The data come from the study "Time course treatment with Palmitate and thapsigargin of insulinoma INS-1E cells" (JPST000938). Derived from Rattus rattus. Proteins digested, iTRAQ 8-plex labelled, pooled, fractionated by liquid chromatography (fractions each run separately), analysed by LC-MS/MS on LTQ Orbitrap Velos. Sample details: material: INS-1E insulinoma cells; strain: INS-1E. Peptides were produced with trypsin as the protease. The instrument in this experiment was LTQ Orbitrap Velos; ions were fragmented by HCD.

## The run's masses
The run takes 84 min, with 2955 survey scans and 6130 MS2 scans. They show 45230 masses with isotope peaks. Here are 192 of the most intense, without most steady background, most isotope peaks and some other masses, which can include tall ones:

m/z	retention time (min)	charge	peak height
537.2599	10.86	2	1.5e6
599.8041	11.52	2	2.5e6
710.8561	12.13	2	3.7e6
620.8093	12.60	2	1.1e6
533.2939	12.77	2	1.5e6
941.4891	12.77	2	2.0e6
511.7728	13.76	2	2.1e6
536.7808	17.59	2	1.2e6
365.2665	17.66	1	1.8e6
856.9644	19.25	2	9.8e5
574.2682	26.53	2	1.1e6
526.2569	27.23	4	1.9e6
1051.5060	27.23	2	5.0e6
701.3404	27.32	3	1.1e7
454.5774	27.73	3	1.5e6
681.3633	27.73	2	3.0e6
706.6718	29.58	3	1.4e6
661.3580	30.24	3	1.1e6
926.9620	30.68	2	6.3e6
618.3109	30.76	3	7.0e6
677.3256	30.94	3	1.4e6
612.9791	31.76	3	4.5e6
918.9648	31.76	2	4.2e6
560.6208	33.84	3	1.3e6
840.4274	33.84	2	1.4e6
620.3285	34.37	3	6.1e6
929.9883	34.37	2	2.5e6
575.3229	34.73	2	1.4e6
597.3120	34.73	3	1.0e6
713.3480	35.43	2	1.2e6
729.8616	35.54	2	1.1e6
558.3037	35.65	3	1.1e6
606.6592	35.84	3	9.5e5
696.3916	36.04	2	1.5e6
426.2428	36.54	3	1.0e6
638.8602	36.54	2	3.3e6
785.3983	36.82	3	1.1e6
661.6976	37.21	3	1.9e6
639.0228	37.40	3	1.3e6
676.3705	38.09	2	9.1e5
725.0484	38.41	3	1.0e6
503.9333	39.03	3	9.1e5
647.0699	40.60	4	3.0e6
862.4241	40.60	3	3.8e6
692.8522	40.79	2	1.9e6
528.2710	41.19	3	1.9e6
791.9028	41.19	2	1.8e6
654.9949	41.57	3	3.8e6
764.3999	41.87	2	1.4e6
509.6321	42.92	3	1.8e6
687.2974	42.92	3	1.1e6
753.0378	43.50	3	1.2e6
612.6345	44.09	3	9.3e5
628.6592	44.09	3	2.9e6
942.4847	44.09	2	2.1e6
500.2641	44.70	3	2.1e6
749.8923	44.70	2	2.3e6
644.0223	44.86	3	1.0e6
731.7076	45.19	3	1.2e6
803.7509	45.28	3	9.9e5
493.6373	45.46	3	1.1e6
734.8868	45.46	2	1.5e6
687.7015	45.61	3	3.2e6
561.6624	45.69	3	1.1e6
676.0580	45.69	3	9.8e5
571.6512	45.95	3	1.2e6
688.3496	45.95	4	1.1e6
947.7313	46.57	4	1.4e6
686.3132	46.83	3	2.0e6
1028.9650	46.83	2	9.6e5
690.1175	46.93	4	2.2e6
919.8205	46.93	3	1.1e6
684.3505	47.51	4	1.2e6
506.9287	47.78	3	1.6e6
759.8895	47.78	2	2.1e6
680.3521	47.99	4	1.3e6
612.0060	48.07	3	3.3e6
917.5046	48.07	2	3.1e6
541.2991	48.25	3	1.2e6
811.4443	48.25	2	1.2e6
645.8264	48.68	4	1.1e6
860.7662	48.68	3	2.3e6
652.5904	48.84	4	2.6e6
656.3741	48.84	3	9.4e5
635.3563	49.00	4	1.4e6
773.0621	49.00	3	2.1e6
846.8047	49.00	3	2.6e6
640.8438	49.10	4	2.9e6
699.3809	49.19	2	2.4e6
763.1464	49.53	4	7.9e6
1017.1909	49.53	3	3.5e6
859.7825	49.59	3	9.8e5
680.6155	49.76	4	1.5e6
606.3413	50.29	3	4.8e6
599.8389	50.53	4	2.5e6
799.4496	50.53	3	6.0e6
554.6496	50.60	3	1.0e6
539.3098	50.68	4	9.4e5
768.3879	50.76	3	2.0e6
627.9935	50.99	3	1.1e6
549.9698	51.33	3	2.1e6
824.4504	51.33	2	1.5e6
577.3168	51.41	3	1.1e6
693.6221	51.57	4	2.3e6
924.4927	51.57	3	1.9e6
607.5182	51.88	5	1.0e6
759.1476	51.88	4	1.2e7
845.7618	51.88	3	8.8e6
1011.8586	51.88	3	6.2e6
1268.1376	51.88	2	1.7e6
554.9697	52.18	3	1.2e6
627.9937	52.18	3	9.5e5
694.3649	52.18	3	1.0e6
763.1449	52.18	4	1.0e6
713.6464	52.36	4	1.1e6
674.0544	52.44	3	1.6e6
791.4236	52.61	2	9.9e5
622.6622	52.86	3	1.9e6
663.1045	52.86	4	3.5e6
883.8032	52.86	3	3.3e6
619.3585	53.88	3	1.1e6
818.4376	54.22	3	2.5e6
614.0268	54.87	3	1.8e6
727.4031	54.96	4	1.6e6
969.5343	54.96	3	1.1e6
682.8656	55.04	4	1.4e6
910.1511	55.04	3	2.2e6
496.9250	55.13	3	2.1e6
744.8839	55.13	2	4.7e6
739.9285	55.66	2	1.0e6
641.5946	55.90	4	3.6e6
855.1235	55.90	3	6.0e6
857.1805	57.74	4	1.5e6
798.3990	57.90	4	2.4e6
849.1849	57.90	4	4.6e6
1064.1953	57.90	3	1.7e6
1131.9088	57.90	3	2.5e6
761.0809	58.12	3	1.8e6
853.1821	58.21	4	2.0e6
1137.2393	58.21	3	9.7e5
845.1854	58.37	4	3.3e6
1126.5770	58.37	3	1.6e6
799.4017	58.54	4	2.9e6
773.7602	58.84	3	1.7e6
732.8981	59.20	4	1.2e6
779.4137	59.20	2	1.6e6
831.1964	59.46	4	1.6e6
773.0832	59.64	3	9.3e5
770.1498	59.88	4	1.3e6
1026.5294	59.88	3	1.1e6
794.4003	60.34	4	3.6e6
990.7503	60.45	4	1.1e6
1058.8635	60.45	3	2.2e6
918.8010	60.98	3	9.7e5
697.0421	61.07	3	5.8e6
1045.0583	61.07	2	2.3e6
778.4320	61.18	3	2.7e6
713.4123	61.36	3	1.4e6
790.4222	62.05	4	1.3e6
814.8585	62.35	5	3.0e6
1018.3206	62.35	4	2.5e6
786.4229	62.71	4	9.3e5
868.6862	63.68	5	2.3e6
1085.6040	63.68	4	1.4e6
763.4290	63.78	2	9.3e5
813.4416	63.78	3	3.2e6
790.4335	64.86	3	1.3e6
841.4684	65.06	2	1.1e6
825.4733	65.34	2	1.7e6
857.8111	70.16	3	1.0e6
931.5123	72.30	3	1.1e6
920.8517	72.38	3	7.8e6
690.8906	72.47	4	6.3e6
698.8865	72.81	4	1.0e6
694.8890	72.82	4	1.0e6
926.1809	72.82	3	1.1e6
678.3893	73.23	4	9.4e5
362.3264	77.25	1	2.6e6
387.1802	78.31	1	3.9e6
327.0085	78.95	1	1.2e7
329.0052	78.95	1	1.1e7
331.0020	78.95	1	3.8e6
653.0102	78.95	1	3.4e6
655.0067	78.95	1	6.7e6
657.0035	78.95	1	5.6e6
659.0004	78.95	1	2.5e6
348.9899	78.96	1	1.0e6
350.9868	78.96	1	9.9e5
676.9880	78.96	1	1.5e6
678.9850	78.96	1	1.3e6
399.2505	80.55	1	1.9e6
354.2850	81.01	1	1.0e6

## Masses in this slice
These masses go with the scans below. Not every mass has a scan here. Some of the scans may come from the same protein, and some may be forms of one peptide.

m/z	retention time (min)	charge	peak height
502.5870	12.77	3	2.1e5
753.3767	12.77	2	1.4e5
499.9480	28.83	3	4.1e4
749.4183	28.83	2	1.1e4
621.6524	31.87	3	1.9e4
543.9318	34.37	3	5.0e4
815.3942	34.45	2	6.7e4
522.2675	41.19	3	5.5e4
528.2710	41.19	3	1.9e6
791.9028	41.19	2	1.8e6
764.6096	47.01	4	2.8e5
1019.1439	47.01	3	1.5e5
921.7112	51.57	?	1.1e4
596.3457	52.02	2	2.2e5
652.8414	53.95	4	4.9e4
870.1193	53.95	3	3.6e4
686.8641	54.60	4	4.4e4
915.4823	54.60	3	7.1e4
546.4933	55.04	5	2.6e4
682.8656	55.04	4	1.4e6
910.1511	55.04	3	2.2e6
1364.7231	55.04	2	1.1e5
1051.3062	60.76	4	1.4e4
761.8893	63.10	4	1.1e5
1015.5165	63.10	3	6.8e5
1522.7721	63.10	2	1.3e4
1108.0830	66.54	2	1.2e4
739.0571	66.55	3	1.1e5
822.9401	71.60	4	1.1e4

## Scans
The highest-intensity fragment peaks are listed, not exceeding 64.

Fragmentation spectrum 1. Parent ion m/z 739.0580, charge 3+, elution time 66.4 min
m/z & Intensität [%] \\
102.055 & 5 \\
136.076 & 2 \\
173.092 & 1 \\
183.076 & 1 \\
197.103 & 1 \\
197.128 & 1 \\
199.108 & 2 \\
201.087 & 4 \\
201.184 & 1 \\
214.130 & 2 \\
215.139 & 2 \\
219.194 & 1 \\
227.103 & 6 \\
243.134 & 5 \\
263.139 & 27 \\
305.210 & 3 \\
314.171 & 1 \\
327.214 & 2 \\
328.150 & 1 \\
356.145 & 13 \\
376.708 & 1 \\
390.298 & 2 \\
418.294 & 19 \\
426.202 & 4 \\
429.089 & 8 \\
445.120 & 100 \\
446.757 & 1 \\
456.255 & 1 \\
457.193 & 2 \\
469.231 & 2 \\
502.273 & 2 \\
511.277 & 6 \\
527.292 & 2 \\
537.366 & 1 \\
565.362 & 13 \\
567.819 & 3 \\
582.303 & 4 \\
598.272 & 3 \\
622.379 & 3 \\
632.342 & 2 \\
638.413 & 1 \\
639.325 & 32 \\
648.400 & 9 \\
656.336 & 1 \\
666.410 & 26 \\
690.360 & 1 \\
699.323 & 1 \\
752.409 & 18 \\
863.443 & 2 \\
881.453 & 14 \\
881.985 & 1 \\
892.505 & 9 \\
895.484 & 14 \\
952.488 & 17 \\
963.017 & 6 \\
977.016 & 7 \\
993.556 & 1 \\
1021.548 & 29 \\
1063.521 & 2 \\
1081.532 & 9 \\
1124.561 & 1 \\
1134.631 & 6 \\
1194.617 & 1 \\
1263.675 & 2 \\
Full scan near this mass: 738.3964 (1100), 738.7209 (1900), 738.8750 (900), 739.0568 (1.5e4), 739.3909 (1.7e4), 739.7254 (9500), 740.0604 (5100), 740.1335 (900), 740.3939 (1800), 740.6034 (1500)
Likeliest peptide: [iTRAQ8plex]-IFTPEELEAEIGRYPF
Est. probability: 0.99
Peaks accounted for: y2 263.139, y3 426.202, y4 582.303, y5 639.325, y6 752.409, y6++ 376.708, y7 881.453, y8 952.488, y9 1081.532, y10 1194.617, b1 418.294, b2 565.362, b3 666.410, b5 892.505, b6 1021.548, b7 1134.631, b8 1263.675, b13++ 895.484, b14++ 977.016, y7-H2O 863.443, y9-H2O 1063.521, b3-H2O 648.400, a1 390.298, a2 537.366, a3 638.413, a6 993.556, EA-CO internal 173.092, EA-H2O internal 183.076, TP internal 199.108, EA internal 201.087, GR internal 214.130, EL-CO internal 215.139, PE internal 227.103, EL internal 243.134, LEA internal 314.171, IGR internal 327.214, TPE internal 328.150, PEE internal 356.145, EIGR internal 456.255, TPEE internal 457.193, PEEL internal 469.231, PEELE internal 598.272, E immonium 102.055, Y immonium 136.076, whole tag 305.210

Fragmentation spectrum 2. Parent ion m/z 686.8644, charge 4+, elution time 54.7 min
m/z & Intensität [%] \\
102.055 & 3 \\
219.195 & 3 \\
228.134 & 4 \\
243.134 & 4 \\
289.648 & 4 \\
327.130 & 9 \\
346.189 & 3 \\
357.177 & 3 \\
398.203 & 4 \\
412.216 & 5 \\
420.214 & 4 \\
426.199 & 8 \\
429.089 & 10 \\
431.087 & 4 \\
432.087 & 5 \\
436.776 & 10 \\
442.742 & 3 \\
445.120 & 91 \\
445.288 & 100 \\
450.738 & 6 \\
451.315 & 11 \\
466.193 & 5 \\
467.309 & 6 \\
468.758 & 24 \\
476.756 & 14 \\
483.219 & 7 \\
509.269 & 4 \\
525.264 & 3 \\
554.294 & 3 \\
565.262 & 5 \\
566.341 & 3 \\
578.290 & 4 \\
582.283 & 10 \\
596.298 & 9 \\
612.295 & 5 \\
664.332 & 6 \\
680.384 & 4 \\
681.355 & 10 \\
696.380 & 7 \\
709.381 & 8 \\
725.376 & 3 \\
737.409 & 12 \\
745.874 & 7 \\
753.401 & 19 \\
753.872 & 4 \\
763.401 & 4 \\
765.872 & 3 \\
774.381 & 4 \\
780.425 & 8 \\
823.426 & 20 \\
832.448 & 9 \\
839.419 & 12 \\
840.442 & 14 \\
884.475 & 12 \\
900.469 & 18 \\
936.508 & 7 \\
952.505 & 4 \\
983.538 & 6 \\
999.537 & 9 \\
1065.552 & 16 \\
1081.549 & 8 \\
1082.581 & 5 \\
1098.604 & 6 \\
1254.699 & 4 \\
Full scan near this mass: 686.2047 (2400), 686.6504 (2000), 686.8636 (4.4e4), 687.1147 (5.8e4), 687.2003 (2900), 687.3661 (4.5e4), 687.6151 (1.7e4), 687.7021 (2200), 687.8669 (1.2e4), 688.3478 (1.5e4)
Likeliest peptide: [iTRAQ8plex]-GM[Dioxidation]SLNLEPDNVGVVVFGNDK[iTRAQ8plex]
Est. probability: 0.90
Peaks accounted for: y1 451.315, y2 566.341, y3 680.384, y4 737.409, y5 884.475, y5++ 442.742, y6 983.538, y13++ 832.448, b2 525.264, b3 612.295, b4 725.376, b5 839.419, b6 952.505, b7 1081.549, PDN internal 327.130, NLE internal 357.177, PDNV internal 426.199, PDNVG internal 483.219, PDNVGV internal 582.283, E immonium 102.055

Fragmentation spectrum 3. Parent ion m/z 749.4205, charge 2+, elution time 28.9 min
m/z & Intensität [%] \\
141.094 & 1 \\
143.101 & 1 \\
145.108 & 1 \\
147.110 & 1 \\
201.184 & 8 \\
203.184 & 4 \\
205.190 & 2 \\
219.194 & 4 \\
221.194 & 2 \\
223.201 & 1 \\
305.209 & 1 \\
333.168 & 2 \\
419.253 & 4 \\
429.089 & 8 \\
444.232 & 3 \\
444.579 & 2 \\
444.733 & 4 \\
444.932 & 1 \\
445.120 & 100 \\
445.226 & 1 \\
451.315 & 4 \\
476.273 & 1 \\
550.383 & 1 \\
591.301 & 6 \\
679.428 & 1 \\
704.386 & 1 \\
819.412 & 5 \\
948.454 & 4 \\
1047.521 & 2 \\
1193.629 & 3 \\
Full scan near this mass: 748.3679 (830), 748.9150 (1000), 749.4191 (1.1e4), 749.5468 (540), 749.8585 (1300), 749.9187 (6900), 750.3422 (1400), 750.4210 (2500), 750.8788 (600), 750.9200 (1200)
Likeliest peptide: [iTRAQ8plex]-NGDLDEVK[iTRAQ8plex]
Est. probability: 0.99
Peaks accounted for: y1 451.315, y2 550.383, y3 679.428, b1 419.253, b2 476.273, b3 591.301, b4 704.386, b5 819.412, b6 948.454, b7 1047.521, whole tag 305.209

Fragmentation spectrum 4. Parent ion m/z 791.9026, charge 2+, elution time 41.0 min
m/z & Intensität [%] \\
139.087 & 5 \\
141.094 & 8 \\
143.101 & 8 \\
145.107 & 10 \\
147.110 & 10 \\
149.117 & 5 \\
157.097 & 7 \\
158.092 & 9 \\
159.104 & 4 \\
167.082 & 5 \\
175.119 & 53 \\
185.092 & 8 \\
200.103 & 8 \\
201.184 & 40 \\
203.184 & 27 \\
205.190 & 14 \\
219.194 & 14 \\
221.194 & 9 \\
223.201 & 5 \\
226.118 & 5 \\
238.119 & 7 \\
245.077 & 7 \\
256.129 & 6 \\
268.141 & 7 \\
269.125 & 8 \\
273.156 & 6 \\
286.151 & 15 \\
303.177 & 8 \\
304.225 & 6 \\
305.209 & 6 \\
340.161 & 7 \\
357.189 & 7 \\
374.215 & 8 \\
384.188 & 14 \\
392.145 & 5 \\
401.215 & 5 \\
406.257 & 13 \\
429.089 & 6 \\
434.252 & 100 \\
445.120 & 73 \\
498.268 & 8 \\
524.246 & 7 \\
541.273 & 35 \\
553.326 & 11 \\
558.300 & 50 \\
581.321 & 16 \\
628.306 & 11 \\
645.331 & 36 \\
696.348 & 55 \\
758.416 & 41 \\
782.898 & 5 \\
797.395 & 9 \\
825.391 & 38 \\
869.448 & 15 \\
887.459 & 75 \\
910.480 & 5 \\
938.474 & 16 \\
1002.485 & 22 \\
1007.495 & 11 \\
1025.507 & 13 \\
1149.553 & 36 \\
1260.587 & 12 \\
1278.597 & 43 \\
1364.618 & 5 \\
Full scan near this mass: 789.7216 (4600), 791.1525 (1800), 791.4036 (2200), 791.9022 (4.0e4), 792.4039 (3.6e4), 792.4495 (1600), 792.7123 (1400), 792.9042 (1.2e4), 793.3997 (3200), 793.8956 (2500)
Likeliest peptide: [iTRAQ8plex]-EFDELSPSAQR
Est. probability: 0.99
Peaks accounted for: y1 175.119, y2 303.177, y3 374.215, y5 558.300, y6 645.331, y7 758.416, y8 887.459, y9 1002.485, y10 1149.553, b1 434.252, b2 581.321, b3 696.348, b4 825.391, b5 938.474, b6 1025.507, y1-NH3 158.092, y2-NH3 286.151, y3-NH3 357.189, y5-NH3 541.273, y6-NH3 628.306, y8-H2O 869.448, b6-H2O 1007.495, a1 406.257, a2 553.326, a4 797.395, a5 910.480, precursor-H2O++ 782.898, SP-CO internal 157.097, SP-H2O internal 167.082, SP internal 185.092, AQ internal 200.103, PSA-H2O internal 238.119, DE internal 245.077, PSA internal 256.129, PSAQ internal 384.188, FDE internal 392.145, whole tag 305.209

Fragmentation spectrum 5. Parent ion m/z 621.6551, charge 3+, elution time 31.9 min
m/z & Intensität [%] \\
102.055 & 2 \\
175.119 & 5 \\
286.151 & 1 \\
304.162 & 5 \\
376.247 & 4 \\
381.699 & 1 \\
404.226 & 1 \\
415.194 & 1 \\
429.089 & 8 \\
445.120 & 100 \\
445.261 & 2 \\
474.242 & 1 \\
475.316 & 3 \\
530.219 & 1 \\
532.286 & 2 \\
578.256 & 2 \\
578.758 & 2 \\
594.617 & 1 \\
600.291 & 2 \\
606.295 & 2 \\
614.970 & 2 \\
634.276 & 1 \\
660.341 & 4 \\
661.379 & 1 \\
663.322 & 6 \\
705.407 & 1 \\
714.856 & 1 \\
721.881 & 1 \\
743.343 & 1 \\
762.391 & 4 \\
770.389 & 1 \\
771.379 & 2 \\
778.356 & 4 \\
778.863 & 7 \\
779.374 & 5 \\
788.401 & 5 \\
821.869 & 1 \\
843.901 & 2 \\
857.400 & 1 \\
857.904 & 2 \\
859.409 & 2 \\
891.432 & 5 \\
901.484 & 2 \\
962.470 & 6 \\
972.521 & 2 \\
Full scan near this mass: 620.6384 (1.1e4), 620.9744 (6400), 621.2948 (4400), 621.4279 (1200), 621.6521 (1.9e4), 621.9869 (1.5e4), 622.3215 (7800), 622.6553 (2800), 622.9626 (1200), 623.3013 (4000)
Likeliest peptide: [iTRAQ8plex]-NEDVEALQQQQTR
Est. probability: 0.99
Peaks accounted for: y1 175.119, y3 404.226, y4 532.286, y5 660.341, y6 788.401, y7 901.484, y8 972.521, b3 663.322, b4 762.391, b5 891.432, b6 962.470, y6-H2O 770.389, y6-NH3 771.379, E immonium 102.055

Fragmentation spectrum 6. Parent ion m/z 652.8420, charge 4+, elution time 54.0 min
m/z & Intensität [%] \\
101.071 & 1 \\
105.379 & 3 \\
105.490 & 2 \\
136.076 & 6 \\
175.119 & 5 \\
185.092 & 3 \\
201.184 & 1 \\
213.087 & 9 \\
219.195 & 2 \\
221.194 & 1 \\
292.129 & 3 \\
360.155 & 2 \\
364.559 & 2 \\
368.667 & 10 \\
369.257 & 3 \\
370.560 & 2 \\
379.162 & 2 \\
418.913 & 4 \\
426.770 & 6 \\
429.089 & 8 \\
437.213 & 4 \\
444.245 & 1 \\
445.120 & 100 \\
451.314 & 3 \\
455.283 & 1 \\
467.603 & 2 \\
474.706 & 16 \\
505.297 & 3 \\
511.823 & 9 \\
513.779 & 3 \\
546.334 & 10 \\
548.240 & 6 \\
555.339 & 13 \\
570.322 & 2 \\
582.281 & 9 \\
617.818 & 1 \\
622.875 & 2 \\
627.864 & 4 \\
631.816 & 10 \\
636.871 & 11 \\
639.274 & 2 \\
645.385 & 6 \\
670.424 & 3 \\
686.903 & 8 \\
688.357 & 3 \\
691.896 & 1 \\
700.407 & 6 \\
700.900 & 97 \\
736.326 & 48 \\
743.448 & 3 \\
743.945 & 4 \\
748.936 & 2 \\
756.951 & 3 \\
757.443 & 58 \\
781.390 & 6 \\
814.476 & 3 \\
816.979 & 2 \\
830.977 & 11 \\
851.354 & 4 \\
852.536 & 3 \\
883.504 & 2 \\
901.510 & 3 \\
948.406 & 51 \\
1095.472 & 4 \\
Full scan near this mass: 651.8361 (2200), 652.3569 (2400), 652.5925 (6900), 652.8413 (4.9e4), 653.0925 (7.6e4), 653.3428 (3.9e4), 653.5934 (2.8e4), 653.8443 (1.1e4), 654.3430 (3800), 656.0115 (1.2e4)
Likeliest peptide: [iTRAQ8plex]-K[iTRAQ8plex]DGLSYQIFPDPSDFDR
Est. probability: 0.99
Peaks accounted for: y1 175.119, y3 437.213, y5 639.274, y6 736.326, y6++ 368.667, y7 851.354, y8 948.406, y8++ 474.706, y9 1095.472, y9++ 548.240, b1++ 369.257, b2 852.536, b2++ 426.770, b3++ 455.283, b4++ 511.823, b5++ 555.339, b6++ 636.871, b7++ 700.900, b8++ 757.443, b9++ 830.977, y6-NH3++ 360.155, b5-H2O++ 546.334, b6-H2O++ 627.864, b7-H2O++ 691.896, b8-NH3++ 748.936, PS internal 185.092, PD internal 213.087, YQ internal 292.129, SYQ internal 379.162, Q immonium 101.071, Y immonium 136.076

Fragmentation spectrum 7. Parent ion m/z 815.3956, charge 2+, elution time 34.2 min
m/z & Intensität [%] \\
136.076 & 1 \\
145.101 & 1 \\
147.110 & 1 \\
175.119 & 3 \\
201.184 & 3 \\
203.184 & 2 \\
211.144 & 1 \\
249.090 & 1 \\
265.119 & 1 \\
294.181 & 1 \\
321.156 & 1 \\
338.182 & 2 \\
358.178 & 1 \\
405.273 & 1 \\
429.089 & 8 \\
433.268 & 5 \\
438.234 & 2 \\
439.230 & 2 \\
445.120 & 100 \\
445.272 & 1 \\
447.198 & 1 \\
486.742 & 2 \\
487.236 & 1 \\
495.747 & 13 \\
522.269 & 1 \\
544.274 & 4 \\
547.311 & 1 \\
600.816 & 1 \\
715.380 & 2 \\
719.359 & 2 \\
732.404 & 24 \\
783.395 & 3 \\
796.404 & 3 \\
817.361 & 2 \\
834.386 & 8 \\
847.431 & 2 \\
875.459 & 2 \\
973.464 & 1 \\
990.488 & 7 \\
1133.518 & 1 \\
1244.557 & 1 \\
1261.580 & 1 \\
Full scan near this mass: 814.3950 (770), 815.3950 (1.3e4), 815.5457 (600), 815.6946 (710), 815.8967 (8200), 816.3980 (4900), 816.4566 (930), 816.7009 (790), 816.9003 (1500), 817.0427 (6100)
Likeliest peptide: [iTRAQ8plex]-QNGDDPLM[Oxidation]TYR
Est. probability: 0.90
Peaks accounted for: y1 175.119, y2 338.182, y3 439.230, y6 796.404, b1 433.268, b2 547.311, b4 719.359, b5 834.386, y2-NH3 321.156, y4-CH4SO 522.269, y6-CH4SO 732.404, y7-CH4SO 847.431, y10-CH4SO 1133.518, b5-NH3 817.361, a1 405.273, precursor-CH4SO++ 783.395, Y immonium 136.076

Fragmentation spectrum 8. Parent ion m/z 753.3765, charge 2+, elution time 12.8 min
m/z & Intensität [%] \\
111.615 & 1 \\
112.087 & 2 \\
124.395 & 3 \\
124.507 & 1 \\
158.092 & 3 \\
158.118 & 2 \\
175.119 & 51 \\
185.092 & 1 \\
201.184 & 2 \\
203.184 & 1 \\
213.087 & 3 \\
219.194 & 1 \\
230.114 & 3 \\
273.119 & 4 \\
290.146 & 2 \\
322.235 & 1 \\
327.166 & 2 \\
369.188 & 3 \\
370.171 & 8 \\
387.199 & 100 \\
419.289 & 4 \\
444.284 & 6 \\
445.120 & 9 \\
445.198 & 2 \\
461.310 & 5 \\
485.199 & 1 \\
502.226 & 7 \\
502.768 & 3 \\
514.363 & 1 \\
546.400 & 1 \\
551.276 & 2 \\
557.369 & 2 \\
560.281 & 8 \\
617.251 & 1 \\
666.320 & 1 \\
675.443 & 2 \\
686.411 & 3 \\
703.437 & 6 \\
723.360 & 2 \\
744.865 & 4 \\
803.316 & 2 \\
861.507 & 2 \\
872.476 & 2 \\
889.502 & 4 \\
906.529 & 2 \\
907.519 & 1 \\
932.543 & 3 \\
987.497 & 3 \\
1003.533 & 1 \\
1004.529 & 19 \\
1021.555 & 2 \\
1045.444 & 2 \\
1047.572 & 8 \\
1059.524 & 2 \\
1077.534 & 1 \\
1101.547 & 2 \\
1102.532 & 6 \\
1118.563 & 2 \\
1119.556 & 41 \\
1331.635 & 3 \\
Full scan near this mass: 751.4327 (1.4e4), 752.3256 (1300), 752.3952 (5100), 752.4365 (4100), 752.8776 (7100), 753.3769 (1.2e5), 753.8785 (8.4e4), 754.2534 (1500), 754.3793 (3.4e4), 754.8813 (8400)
Likeliest peptide: [iTRAQ8plex]-RLEGEDDPDR
Est. probability: 0.99
Peaks accounted for: y1 175.119, y2 290.146, y3 387.199, y4 502.226, y5 617.251, y7 803.316, y9 1045.444, b1 461.310, b3 703.437, b5 889.502, b6 1004.529, b6++ 502.768, b7 1119.556, b7++ 560.281, b9 1331.635, b9++ 666.320, y1-NH3 158.092, y2-NH3 273.119, y3-H2O 369.188, y3-NH3 370.171, y4-NH3 485.199, b2-NH3 557.369, b3-NH3 686.411, b5-NH3 872.476, b6-NH3 987.497, b7-H2O 1101.547, b7-NH3 1102.532, b7-H2O++ 551.276, a2 546.400, a3 675.443, a5 861.507, precursor-NH3++ 744.865, DP-CO internal 185.092, DP internal 213.087, R-NH3 immonium 112.087

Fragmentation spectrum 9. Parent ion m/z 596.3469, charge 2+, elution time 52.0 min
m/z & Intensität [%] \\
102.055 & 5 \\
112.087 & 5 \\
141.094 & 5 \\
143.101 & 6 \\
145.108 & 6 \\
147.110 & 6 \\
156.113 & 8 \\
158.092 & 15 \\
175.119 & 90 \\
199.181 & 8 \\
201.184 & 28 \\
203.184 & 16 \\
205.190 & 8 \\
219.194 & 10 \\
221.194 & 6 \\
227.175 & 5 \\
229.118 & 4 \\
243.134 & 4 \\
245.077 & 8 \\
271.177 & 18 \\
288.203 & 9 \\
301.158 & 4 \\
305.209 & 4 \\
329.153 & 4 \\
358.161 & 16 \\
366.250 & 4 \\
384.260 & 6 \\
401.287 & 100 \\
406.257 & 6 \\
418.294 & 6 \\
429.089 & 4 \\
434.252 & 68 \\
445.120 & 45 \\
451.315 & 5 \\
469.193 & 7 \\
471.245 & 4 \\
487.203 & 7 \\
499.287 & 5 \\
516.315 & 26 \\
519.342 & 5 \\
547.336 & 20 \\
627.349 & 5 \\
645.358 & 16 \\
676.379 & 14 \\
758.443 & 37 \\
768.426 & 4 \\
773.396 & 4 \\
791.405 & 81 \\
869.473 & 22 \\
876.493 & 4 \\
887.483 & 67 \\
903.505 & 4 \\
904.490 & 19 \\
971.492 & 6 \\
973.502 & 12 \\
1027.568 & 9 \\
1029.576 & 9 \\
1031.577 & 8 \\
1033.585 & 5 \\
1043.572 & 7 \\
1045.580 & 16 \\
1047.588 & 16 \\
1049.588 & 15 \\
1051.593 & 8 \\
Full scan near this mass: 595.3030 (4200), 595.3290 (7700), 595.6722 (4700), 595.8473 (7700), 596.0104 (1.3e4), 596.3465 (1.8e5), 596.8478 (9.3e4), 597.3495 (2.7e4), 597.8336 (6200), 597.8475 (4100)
Likeliest peptide: [iTRAQ8plex]-EIEDLLR
Est. probability: 0.50
Other candidates: [iTRAQ8plex]-ELEDLLR, probability 0.50
Peaks accounted for (best match): y1 175.119, y2 288.203, y3 401.287, y4 516.315, y5 645.358, y6 758.443, b1 434.252, b2 547.336, b3 676.379, b4 791.405, b5 904.490, y1-NH3 158.092, y2-NH3 271.177, y3-NH3 384.260, y4-NH3 499.287, y5-H2O 627.349, b4-H2O 773.396, a1 406.257, a2 519.342, a5 876.493, LL-CO internal 199.181, LL internal 227.175, DL internal 229.118, IE internal 243.134, ED internal 245.077, IED internal 358.161, IEDL internal 471.245, E immonium 102.055, R-NH3 immonium 112.087, whole tag 305.209

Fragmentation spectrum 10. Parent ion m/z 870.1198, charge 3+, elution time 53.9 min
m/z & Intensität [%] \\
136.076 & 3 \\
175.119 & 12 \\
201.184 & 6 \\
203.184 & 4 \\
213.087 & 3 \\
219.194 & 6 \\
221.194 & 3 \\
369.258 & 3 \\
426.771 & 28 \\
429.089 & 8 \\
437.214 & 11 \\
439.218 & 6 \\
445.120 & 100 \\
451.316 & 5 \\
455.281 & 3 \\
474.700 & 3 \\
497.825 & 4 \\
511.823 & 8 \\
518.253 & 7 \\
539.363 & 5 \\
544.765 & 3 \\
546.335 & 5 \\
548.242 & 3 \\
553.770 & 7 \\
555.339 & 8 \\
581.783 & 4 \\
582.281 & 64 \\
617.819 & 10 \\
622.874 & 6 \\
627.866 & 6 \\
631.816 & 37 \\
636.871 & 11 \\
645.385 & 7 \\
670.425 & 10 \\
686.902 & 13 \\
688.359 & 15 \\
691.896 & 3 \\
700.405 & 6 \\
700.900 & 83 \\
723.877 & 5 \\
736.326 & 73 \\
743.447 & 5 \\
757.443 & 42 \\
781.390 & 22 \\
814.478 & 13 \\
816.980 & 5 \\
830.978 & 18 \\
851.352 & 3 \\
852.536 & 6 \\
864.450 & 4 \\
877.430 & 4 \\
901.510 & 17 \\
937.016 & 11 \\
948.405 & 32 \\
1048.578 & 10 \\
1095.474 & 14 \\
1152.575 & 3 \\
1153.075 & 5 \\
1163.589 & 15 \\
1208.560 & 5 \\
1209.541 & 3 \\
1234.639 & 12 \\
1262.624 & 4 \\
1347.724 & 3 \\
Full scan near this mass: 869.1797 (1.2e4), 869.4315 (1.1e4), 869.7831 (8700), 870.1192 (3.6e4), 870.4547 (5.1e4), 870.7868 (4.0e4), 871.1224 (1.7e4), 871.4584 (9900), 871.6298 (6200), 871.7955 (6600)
The same neutral mass as scan 6, at another charge and at about the same time. The peaks in common include that scan's y1, y3, y6, y7, y8, y8++, y9 and y9++.
Likeliest peptide: [iTRAQ8plex]-K[iTRAQ8plex]DGLSYQIFPDPSDFDR
Est. probability: 0.99
Peaks accounted for: y1 175.119, y3 437.214, y6 736.326, y7 851.352, y8 948.405, y8++ 474.700, y9 1095.474, y9++ 548.242, y10 1208.560, b1++ 369.258, b2 852.536, b2++ 426.771, b3++ 455.281, b4++ 511.823, b5++ 555.339, b6++ 636.871, b7++ 700.900, b8++ 757.443, b9++ 830.978, b11++ 937.016, b5-H2O++ 546.335, b6-H2O++ 627.866, b7-H2O++ 691.896, precursor-NH3+++ 864.450, PD internal 213.087, Y immonium 136.076

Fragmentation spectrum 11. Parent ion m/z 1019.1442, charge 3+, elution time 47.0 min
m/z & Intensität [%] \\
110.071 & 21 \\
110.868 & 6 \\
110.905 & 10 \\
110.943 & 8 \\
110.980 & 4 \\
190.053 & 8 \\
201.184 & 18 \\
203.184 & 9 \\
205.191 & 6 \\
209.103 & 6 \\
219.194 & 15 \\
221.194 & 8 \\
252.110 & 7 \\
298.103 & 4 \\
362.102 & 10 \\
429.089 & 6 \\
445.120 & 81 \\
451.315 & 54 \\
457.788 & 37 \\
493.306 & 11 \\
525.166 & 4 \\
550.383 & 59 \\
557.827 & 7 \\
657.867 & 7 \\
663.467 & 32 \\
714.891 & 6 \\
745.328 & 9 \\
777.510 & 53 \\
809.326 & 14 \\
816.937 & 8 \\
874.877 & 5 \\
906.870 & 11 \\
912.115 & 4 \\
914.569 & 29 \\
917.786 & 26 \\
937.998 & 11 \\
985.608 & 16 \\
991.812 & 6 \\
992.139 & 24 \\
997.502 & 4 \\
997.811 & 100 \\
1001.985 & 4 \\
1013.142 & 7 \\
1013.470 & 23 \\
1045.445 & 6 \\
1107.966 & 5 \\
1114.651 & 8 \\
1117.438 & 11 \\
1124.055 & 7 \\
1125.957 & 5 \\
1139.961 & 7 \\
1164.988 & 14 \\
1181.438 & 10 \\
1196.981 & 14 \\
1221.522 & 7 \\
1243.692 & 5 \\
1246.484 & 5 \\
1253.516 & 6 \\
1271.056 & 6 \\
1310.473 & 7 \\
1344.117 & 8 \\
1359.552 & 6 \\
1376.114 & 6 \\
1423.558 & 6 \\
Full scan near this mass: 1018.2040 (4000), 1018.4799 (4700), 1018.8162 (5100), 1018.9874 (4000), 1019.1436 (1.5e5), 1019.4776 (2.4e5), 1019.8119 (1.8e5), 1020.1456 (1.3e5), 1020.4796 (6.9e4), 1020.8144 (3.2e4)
Likeliest peptide: [Acetyl]-M[Oxidation]DGYQRPC[Carbamidomethyl]DEIGFNAEEAHNIVK[iTRAQ8plex]
Est. probability: 0.99
Peaks accounted for: y1 451.315, y2 550.383, y3 663.467, y4 777.510, y5 914.569, y5++ 457.788, y6 985.608, y6++ 493.306, y7 1114.651, y7++ 557.827, y8 1243.692, y9++ 657.867, y10++ 714.891, y12++ 816.937, y14++ 937.998, y17++ 1124.055, y21+++ 917.786, b1 190.053, b3 362.102, b4 525.166, b6 809.326, b9 1181.438, b10 1310.473, b11 1423.558, b15++ 906.870, b19++ 1139.961, b20++ 1196.981, b21++ 1253.516, b3-CH4SO 298.103, b6-CH4SO 745.328, b9-CH4SO 1117.438, b10-CH4SO 1246.484, b11-CH4SO 1359.552, precursor-CH4SO+++ 997.811, precursor-H2O+++ 1013.142, precursor-NH3+++ 1013.470, AH internal 209.103, HN internal 252.110, H immonium 110.071

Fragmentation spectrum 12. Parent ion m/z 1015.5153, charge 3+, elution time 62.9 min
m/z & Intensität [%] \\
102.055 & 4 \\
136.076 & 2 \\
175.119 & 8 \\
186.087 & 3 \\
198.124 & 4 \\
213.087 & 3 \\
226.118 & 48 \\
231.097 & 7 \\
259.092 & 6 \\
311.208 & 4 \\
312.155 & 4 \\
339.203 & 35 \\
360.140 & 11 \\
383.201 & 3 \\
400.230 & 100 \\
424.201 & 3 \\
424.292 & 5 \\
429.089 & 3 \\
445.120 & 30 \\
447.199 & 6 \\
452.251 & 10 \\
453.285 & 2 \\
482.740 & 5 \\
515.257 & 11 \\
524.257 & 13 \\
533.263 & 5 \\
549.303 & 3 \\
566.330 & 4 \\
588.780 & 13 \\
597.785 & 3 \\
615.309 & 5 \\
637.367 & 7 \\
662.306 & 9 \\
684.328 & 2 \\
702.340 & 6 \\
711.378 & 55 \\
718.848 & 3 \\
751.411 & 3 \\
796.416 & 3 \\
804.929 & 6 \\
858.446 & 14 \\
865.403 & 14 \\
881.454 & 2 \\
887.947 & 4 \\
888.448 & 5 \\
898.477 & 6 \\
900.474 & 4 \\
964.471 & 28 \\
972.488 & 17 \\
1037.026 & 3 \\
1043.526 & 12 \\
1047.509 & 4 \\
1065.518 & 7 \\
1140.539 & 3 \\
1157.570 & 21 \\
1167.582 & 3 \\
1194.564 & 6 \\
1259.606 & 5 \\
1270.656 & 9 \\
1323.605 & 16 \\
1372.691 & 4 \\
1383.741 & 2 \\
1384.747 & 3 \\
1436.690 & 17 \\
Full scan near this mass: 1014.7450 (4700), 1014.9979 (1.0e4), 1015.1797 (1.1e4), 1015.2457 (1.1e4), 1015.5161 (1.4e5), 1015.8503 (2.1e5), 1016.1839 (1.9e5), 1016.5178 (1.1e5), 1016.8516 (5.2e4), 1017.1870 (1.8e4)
Likeliest peptide: [iTRAQ8plex]-M[Oxidation]YSYVTEELPQLINANFPVDPQR
Est. probability: 0.99
Peaks accounted for: y1 175.119, y3 400.230, y4 515.257, y6 711.378, y7 858.446, y8 972.488, y9 1043.526, y10 1157.570, y11 1270.656, y12 1383.741, y14++ 804.929, b1 452.251, b2 615.309, b3 702.340, b4 865.403, b5 964.471, b6 1065.518, b7 1194.564, b8 1323.605, b9 1436.690, y3-NH3 383.201, y10-NH3 1140.539, y14-NH3++ 796.416, b3-H2O 684.328, b5-CH4SO 900.474, b6-H2O 1047.509, b8-CH4SO 1259.606, b9-CH4SO 1372.691, NA internal 186.087, PQ-CO internal 198.124, DP internal 213.087, PQ internal 226.118, TE internal 231.097, EE internal 259.092, PVD internal 312.155, LPQ internal 339.203, TEE internal 360.140, NANF internal 447.199, PQLIN internal 566.330, PQLINA internal 637.367, E immonium 102.055, Y immonium 136.076, y12 13C 1384.747

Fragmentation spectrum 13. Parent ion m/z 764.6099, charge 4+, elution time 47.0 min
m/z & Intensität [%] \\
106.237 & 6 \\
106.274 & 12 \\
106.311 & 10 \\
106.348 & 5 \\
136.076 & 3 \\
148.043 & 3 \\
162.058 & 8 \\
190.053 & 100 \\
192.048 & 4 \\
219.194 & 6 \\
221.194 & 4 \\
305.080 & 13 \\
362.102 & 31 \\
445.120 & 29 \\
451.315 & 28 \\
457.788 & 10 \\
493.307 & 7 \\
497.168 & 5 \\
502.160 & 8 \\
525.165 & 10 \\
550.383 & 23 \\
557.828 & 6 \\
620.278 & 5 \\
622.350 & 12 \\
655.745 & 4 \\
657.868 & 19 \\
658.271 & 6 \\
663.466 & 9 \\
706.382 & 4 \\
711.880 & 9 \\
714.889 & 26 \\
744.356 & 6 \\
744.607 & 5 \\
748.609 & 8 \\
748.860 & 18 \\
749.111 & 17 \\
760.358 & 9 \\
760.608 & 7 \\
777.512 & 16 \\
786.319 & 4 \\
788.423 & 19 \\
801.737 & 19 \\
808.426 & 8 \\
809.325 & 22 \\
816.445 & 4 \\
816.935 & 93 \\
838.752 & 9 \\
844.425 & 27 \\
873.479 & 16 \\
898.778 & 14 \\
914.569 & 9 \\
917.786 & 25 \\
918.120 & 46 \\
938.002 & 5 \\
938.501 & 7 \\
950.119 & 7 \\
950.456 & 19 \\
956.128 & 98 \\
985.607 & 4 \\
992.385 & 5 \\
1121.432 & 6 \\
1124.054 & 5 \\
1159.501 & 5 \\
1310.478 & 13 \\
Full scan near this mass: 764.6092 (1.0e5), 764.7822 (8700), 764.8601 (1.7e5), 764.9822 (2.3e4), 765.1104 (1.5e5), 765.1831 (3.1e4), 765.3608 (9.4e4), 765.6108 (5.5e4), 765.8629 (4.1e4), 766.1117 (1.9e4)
The same neutral mass as scan 11, at another charge and at about the same time. Recurring here: scan 11's y6++, y7++, y9++, y10++, y12++, y14++, y17++ and y21+++.
Likeliest peptide: [Acetyl]-M[Oxidation]DGYQRPC[Carbamidomethyl]DEIGFNAEEAHNIVK[iTRAQ8plex]
Est. probability: 0.99
Peaks accounted for: y1 451.315, y2 550.383, y3 663.466, y4 777.512, y5 914.569, y5++ 457.788, y6 985.607, y6++ 493.307, y7++ 557.828, y8++ 622.350, y9++ 657.868, y10++ 714.889, y11++ 788.423, y12++ 816.935, y13++ 873.479, y14++ 938.002, y17++ 1124.054, y18+++ 801.737, y19+++ 844.425, y20+++ 898.778, y21+++ 917.786, y22+++ 956.128, b1 190.053, b2 305.080, b3 362.102, b4 525.165, b6 809.325, b10 1310.478, b10++ 655.745, y10-NH3++ 706.382, y12-NH3++ 808.426, a1 162.058, a4 497.168, precursor-CH4SO++++ 748.609, precursor-NH3++++ 760.358, PC[Carbamidomethyl]DE internal 502.160, Y immonium 136.076, precursor-CH4SO++++ 13C 748.860, precursor-CH4SO++++ 13C2 749.111, precursor-NH3++++ 13C 760.608, y21+++ 13C 918.120, y14++ 13C 938.501

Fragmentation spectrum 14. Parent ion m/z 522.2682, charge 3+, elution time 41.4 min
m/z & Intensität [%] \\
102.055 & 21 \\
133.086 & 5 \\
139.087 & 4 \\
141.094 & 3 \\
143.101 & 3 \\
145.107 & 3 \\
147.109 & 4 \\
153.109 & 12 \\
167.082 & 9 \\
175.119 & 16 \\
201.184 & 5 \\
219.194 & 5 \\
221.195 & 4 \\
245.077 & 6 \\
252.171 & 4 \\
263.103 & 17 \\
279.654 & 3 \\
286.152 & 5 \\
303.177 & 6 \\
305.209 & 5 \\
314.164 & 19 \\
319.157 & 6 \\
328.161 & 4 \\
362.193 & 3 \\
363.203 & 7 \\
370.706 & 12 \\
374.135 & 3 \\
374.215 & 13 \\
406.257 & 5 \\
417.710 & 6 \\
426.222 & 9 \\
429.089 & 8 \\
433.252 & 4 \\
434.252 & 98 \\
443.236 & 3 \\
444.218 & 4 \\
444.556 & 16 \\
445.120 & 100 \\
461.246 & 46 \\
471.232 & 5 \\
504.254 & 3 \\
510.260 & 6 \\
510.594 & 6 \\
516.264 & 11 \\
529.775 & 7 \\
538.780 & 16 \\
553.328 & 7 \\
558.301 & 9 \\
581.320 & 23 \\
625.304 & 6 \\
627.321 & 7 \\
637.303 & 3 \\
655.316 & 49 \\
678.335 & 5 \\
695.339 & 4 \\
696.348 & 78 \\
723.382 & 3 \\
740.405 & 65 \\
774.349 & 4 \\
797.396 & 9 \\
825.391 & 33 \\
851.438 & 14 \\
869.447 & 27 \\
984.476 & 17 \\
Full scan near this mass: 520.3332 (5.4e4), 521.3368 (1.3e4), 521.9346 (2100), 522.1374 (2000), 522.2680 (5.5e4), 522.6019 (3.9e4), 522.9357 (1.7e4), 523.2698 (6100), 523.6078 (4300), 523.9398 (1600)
Relative to scan 4, the neutral mass is about 18.01 Da lighter. Shared peaks include scan 4's b1, b2, b3, b4, y1, y2, y3 and y5. Moved by the same mass: that scan's y6 to 627.321, y7 to 740.405, y8 to 869.447, y9 to 984.476.
Likeliest peptide: [iTRAQ8plex]-EFDELS[Dehydrated]PSAQR
Est. probability: 0.90
Peaks accounted for: y1 175.119, y2 303.177, y3 374.215, y4 461.246, y5 558.301, y5++ 279.654, y6 627.321, y6++ 314.164, y7 740.405, y7++ 370.706, y8 869.447, y9 984.476, b1 434.252, b2 581.320, b3 696.348, b4 825.391, y2-NH3 286.152, y4-H2O 443.236, y4-NH3 444.218, y7-NH3 723.382, y7-NH3++ 362.193, y8-H2O 851.438, y8-H2O++ 426.222, b3-H2O 678.335, a1 406.257, a2 553.328, a4 797.396, precursor-H2O+++ 516.264, S[Dehydrated]P-CO internal 139.087, S[Dehydrated]P internal 167.082, DE internal 245.077, FD internal 263.103, E immonium 102.055, whole tag 305.209

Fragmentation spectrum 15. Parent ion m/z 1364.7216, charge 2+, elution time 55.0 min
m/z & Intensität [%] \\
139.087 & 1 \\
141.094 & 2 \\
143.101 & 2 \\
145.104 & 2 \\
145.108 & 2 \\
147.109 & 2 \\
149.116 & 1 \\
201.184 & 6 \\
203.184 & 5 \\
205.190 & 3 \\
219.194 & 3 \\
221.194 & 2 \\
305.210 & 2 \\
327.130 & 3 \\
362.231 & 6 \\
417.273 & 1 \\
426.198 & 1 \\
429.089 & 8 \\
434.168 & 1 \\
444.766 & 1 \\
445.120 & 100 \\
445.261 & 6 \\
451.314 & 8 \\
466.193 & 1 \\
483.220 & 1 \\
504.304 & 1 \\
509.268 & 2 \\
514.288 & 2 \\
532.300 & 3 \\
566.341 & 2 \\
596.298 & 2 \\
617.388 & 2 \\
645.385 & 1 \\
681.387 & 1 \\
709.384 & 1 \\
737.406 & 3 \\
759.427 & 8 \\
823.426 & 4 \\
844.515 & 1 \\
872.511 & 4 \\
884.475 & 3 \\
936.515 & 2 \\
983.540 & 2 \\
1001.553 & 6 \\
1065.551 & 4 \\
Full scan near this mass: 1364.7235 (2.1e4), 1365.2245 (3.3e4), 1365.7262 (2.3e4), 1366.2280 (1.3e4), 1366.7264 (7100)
Relative to scan 2, this peptide measures about 16.00 Da lighter. Recurring here: that scan's y1, y2, y4, y5 and y6. Shifted by that mass: scan 2's b2 to 509.268, b3 to 596.298, b4 to 709.384, b5 to 823.426, b6 to 936.515.
Likeliest peptide: [iTRAQ8plex]-GM[Oxidation]SLNLEPDNVGVVVFGNDK[iTRAQ8plex]
Est. probability: 0.99
Peaks accounted for: y1 451.314, y2 566.341, y4 737.406, y5 884.475, y6 983.540, b1 362.231, b2 509.268, b3 596.298, b4 709.384, b5 823.426, b6 936.515, b7 1065.551, b3-CH4SO 532.300, b4-CH4SO 645.385, b5-CH4SO 759.427, b6-CH4SO 872.511, b7-CH4SO 1001.553, a4 681.387, whole tag 305.210

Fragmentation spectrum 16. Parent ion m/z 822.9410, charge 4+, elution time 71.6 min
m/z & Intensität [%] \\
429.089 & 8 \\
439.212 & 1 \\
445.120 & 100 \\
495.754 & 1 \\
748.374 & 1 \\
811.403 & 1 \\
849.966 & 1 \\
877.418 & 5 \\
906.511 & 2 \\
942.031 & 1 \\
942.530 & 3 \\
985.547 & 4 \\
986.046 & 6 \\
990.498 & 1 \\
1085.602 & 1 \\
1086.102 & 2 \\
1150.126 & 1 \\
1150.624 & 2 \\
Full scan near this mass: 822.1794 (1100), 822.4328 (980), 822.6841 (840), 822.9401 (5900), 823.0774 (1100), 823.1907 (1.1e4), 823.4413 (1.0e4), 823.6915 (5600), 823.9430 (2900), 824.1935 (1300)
Likeliest peptide: [iTRAQ8plex]-AEDQELESLSAIEAELEK[iTRAQ8plex]VAHQLQ
Est. probability: 0.90
Peaks accounted for: y12++ 849.966, y13++ 906.511, y14++ 942.031, y15++ 985.547, y17++ 1085.602, y18++ 1150.126, b4 748.374, b5 877.418, b6 990.498, y14++ 13C 942.530, y15++ 13C 986.046, y17++ 13C 1086.102, y18++ 13C 1150.624

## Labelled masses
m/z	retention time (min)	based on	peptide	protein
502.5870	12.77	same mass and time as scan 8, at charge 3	[iTRAQ8plex]-RLEGEDDPDR	Chga
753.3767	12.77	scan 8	[iTRAQ8plex]-RLEGEDDPDR	Chga
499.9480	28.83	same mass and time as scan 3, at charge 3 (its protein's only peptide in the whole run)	[iTRAQ8plex]-NGDLDEVK[iTRAQ8plex]	Mtpn (rests on one peptide)
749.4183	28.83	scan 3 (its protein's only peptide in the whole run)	[iTRAQ8plex]-NGDLDEVK[iTRAQ8plex]	Mtpn (rests on one peptide)
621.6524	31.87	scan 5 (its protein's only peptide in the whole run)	[iTRAQ8plex]-NEDVEALQQQQTR	Rilpl1 (rests on one peptide)
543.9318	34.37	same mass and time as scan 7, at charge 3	[iTRAQ8plex]-QNGDDPLM[Oxidation]TYR	Lmna
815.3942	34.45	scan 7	[iTRAQ8plex]-QNGDDPLM[Oxidation]TYR	Lmna
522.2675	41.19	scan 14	[iTRAQ8plex]-EFDELS[Dehydrated]PSAQR	Atp2a2
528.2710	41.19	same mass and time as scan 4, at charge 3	[iTRAQ8plex]-EFDELSPSAQR	Atp2a2
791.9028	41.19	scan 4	[iTRAQ8plex]-EFDELSPSAQR	Atp2a2
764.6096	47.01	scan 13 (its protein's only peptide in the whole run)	[Acetyl]-M[Oxidation]DGYQRPC[Carbamidomethyl]DEIGFNAEEAHNIVK[iTRAQ8plex]	Dynlt3 (rests on one peptide)
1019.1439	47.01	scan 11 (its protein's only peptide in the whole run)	[Acetyl]-M[Oxidation]DGYQRPC[Carbamidomethyl]DEIGFNAEEAHNIVK[iTRAQ8plex]	Dynlt3 (rests on one peptide)
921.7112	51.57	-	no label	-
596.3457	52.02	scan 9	[iTRAQ8plex]-EIEDLLR (I or L uncertain)	Chd9 (or a close relative)
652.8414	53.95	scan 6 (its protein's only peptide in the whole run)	[iTRAQ8plex]-K[iTRAQ8plex]DGLSYQIFPDPSDFDR	Lbh (rests on one peptide)
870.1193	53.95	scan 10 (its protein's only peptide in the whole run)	[iTRAQ8plex]-K[iTRAQ8plex]DGLSYQIFPDPSDFDR	Lbh (rests on one peptide)
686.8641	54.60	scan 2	[iTRAQ8plex]-GM[Dioxidation]SLNLEPDNVGVVVFGNDK[iTRAQ8plex]	Atp5f1a
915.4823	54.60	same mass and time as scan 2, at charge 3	[iTRAQ8plex]-GM[Dioxidation]SLNLEPDNVGVVVFGNDK[iTRAQ8plex]	Atp5f1a
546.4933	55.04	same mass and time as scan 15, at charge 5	[iTRAQ8plex]-GM[Oxidation]SLNLEPDNVGVVVFGNDK[iTRAQ8plex]	Atp5f1a
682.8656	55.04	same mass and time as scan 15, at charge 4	[iTRAQ8plex]-GM[Oxidation]SLNLEPDNVGVVVFGNDK[iTRAQ8plex]	Atp5f1a
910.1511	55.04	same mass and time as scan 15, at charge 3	[iTRAQ8plex]-GM[Oxidation]SLNLEPDNVGVVVFGNDK[iTRAQ8plex]	Atp5f1a
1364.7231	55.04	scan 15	[iTRAQ8plex]-GM[Oxidation]SLNLEPDNVGVVVFGNDK[iTRAQ8plex]	Atp5f1a
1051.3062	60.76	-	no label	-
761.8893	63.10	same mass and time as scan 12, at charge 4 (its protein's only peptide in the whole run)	[iTRAQ8plex]-M[Oxidation]YSYVTEELPQLINANFPVDPQR	Esd (rests on one peptide)
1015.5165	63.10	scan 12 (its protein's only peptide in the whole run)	[iTRAQ8plex]-M[Oxidation]YSYVTEELPQLINANFPVDPQR	Esd (rests on one peptide)
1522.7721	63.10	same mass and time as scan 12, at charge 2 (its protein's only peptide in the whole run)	[iTRAQ8plex]-M[Oxidation]YSYVTEELPQLINANFPVDPQR	Esd (rests on one peptide)
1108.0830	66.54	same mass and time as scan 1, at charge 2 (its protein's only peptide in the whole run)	[iTRAQ8plex]-IFTPEELEAEIGRYPF	Hspa13 (rests on one peptide)
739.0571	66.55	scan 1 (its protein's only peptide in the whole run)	[iTRAQ8plex]-IFTPEELEAEIGRYPF	Hspa13 (rests on one peptide)
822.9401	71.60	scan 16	[iTRAQ8plex]-AEDQELESLSAIEAELEK[iTRAQ8plex]VAHQLQ	Chga

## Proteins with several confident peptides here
- Scans 8 and 16: 2 peptides of Chromogranin-A (Chga, P10354, Rattus norvegicus). These scans cover residues 376-385 and 438-461 of its 466 residues.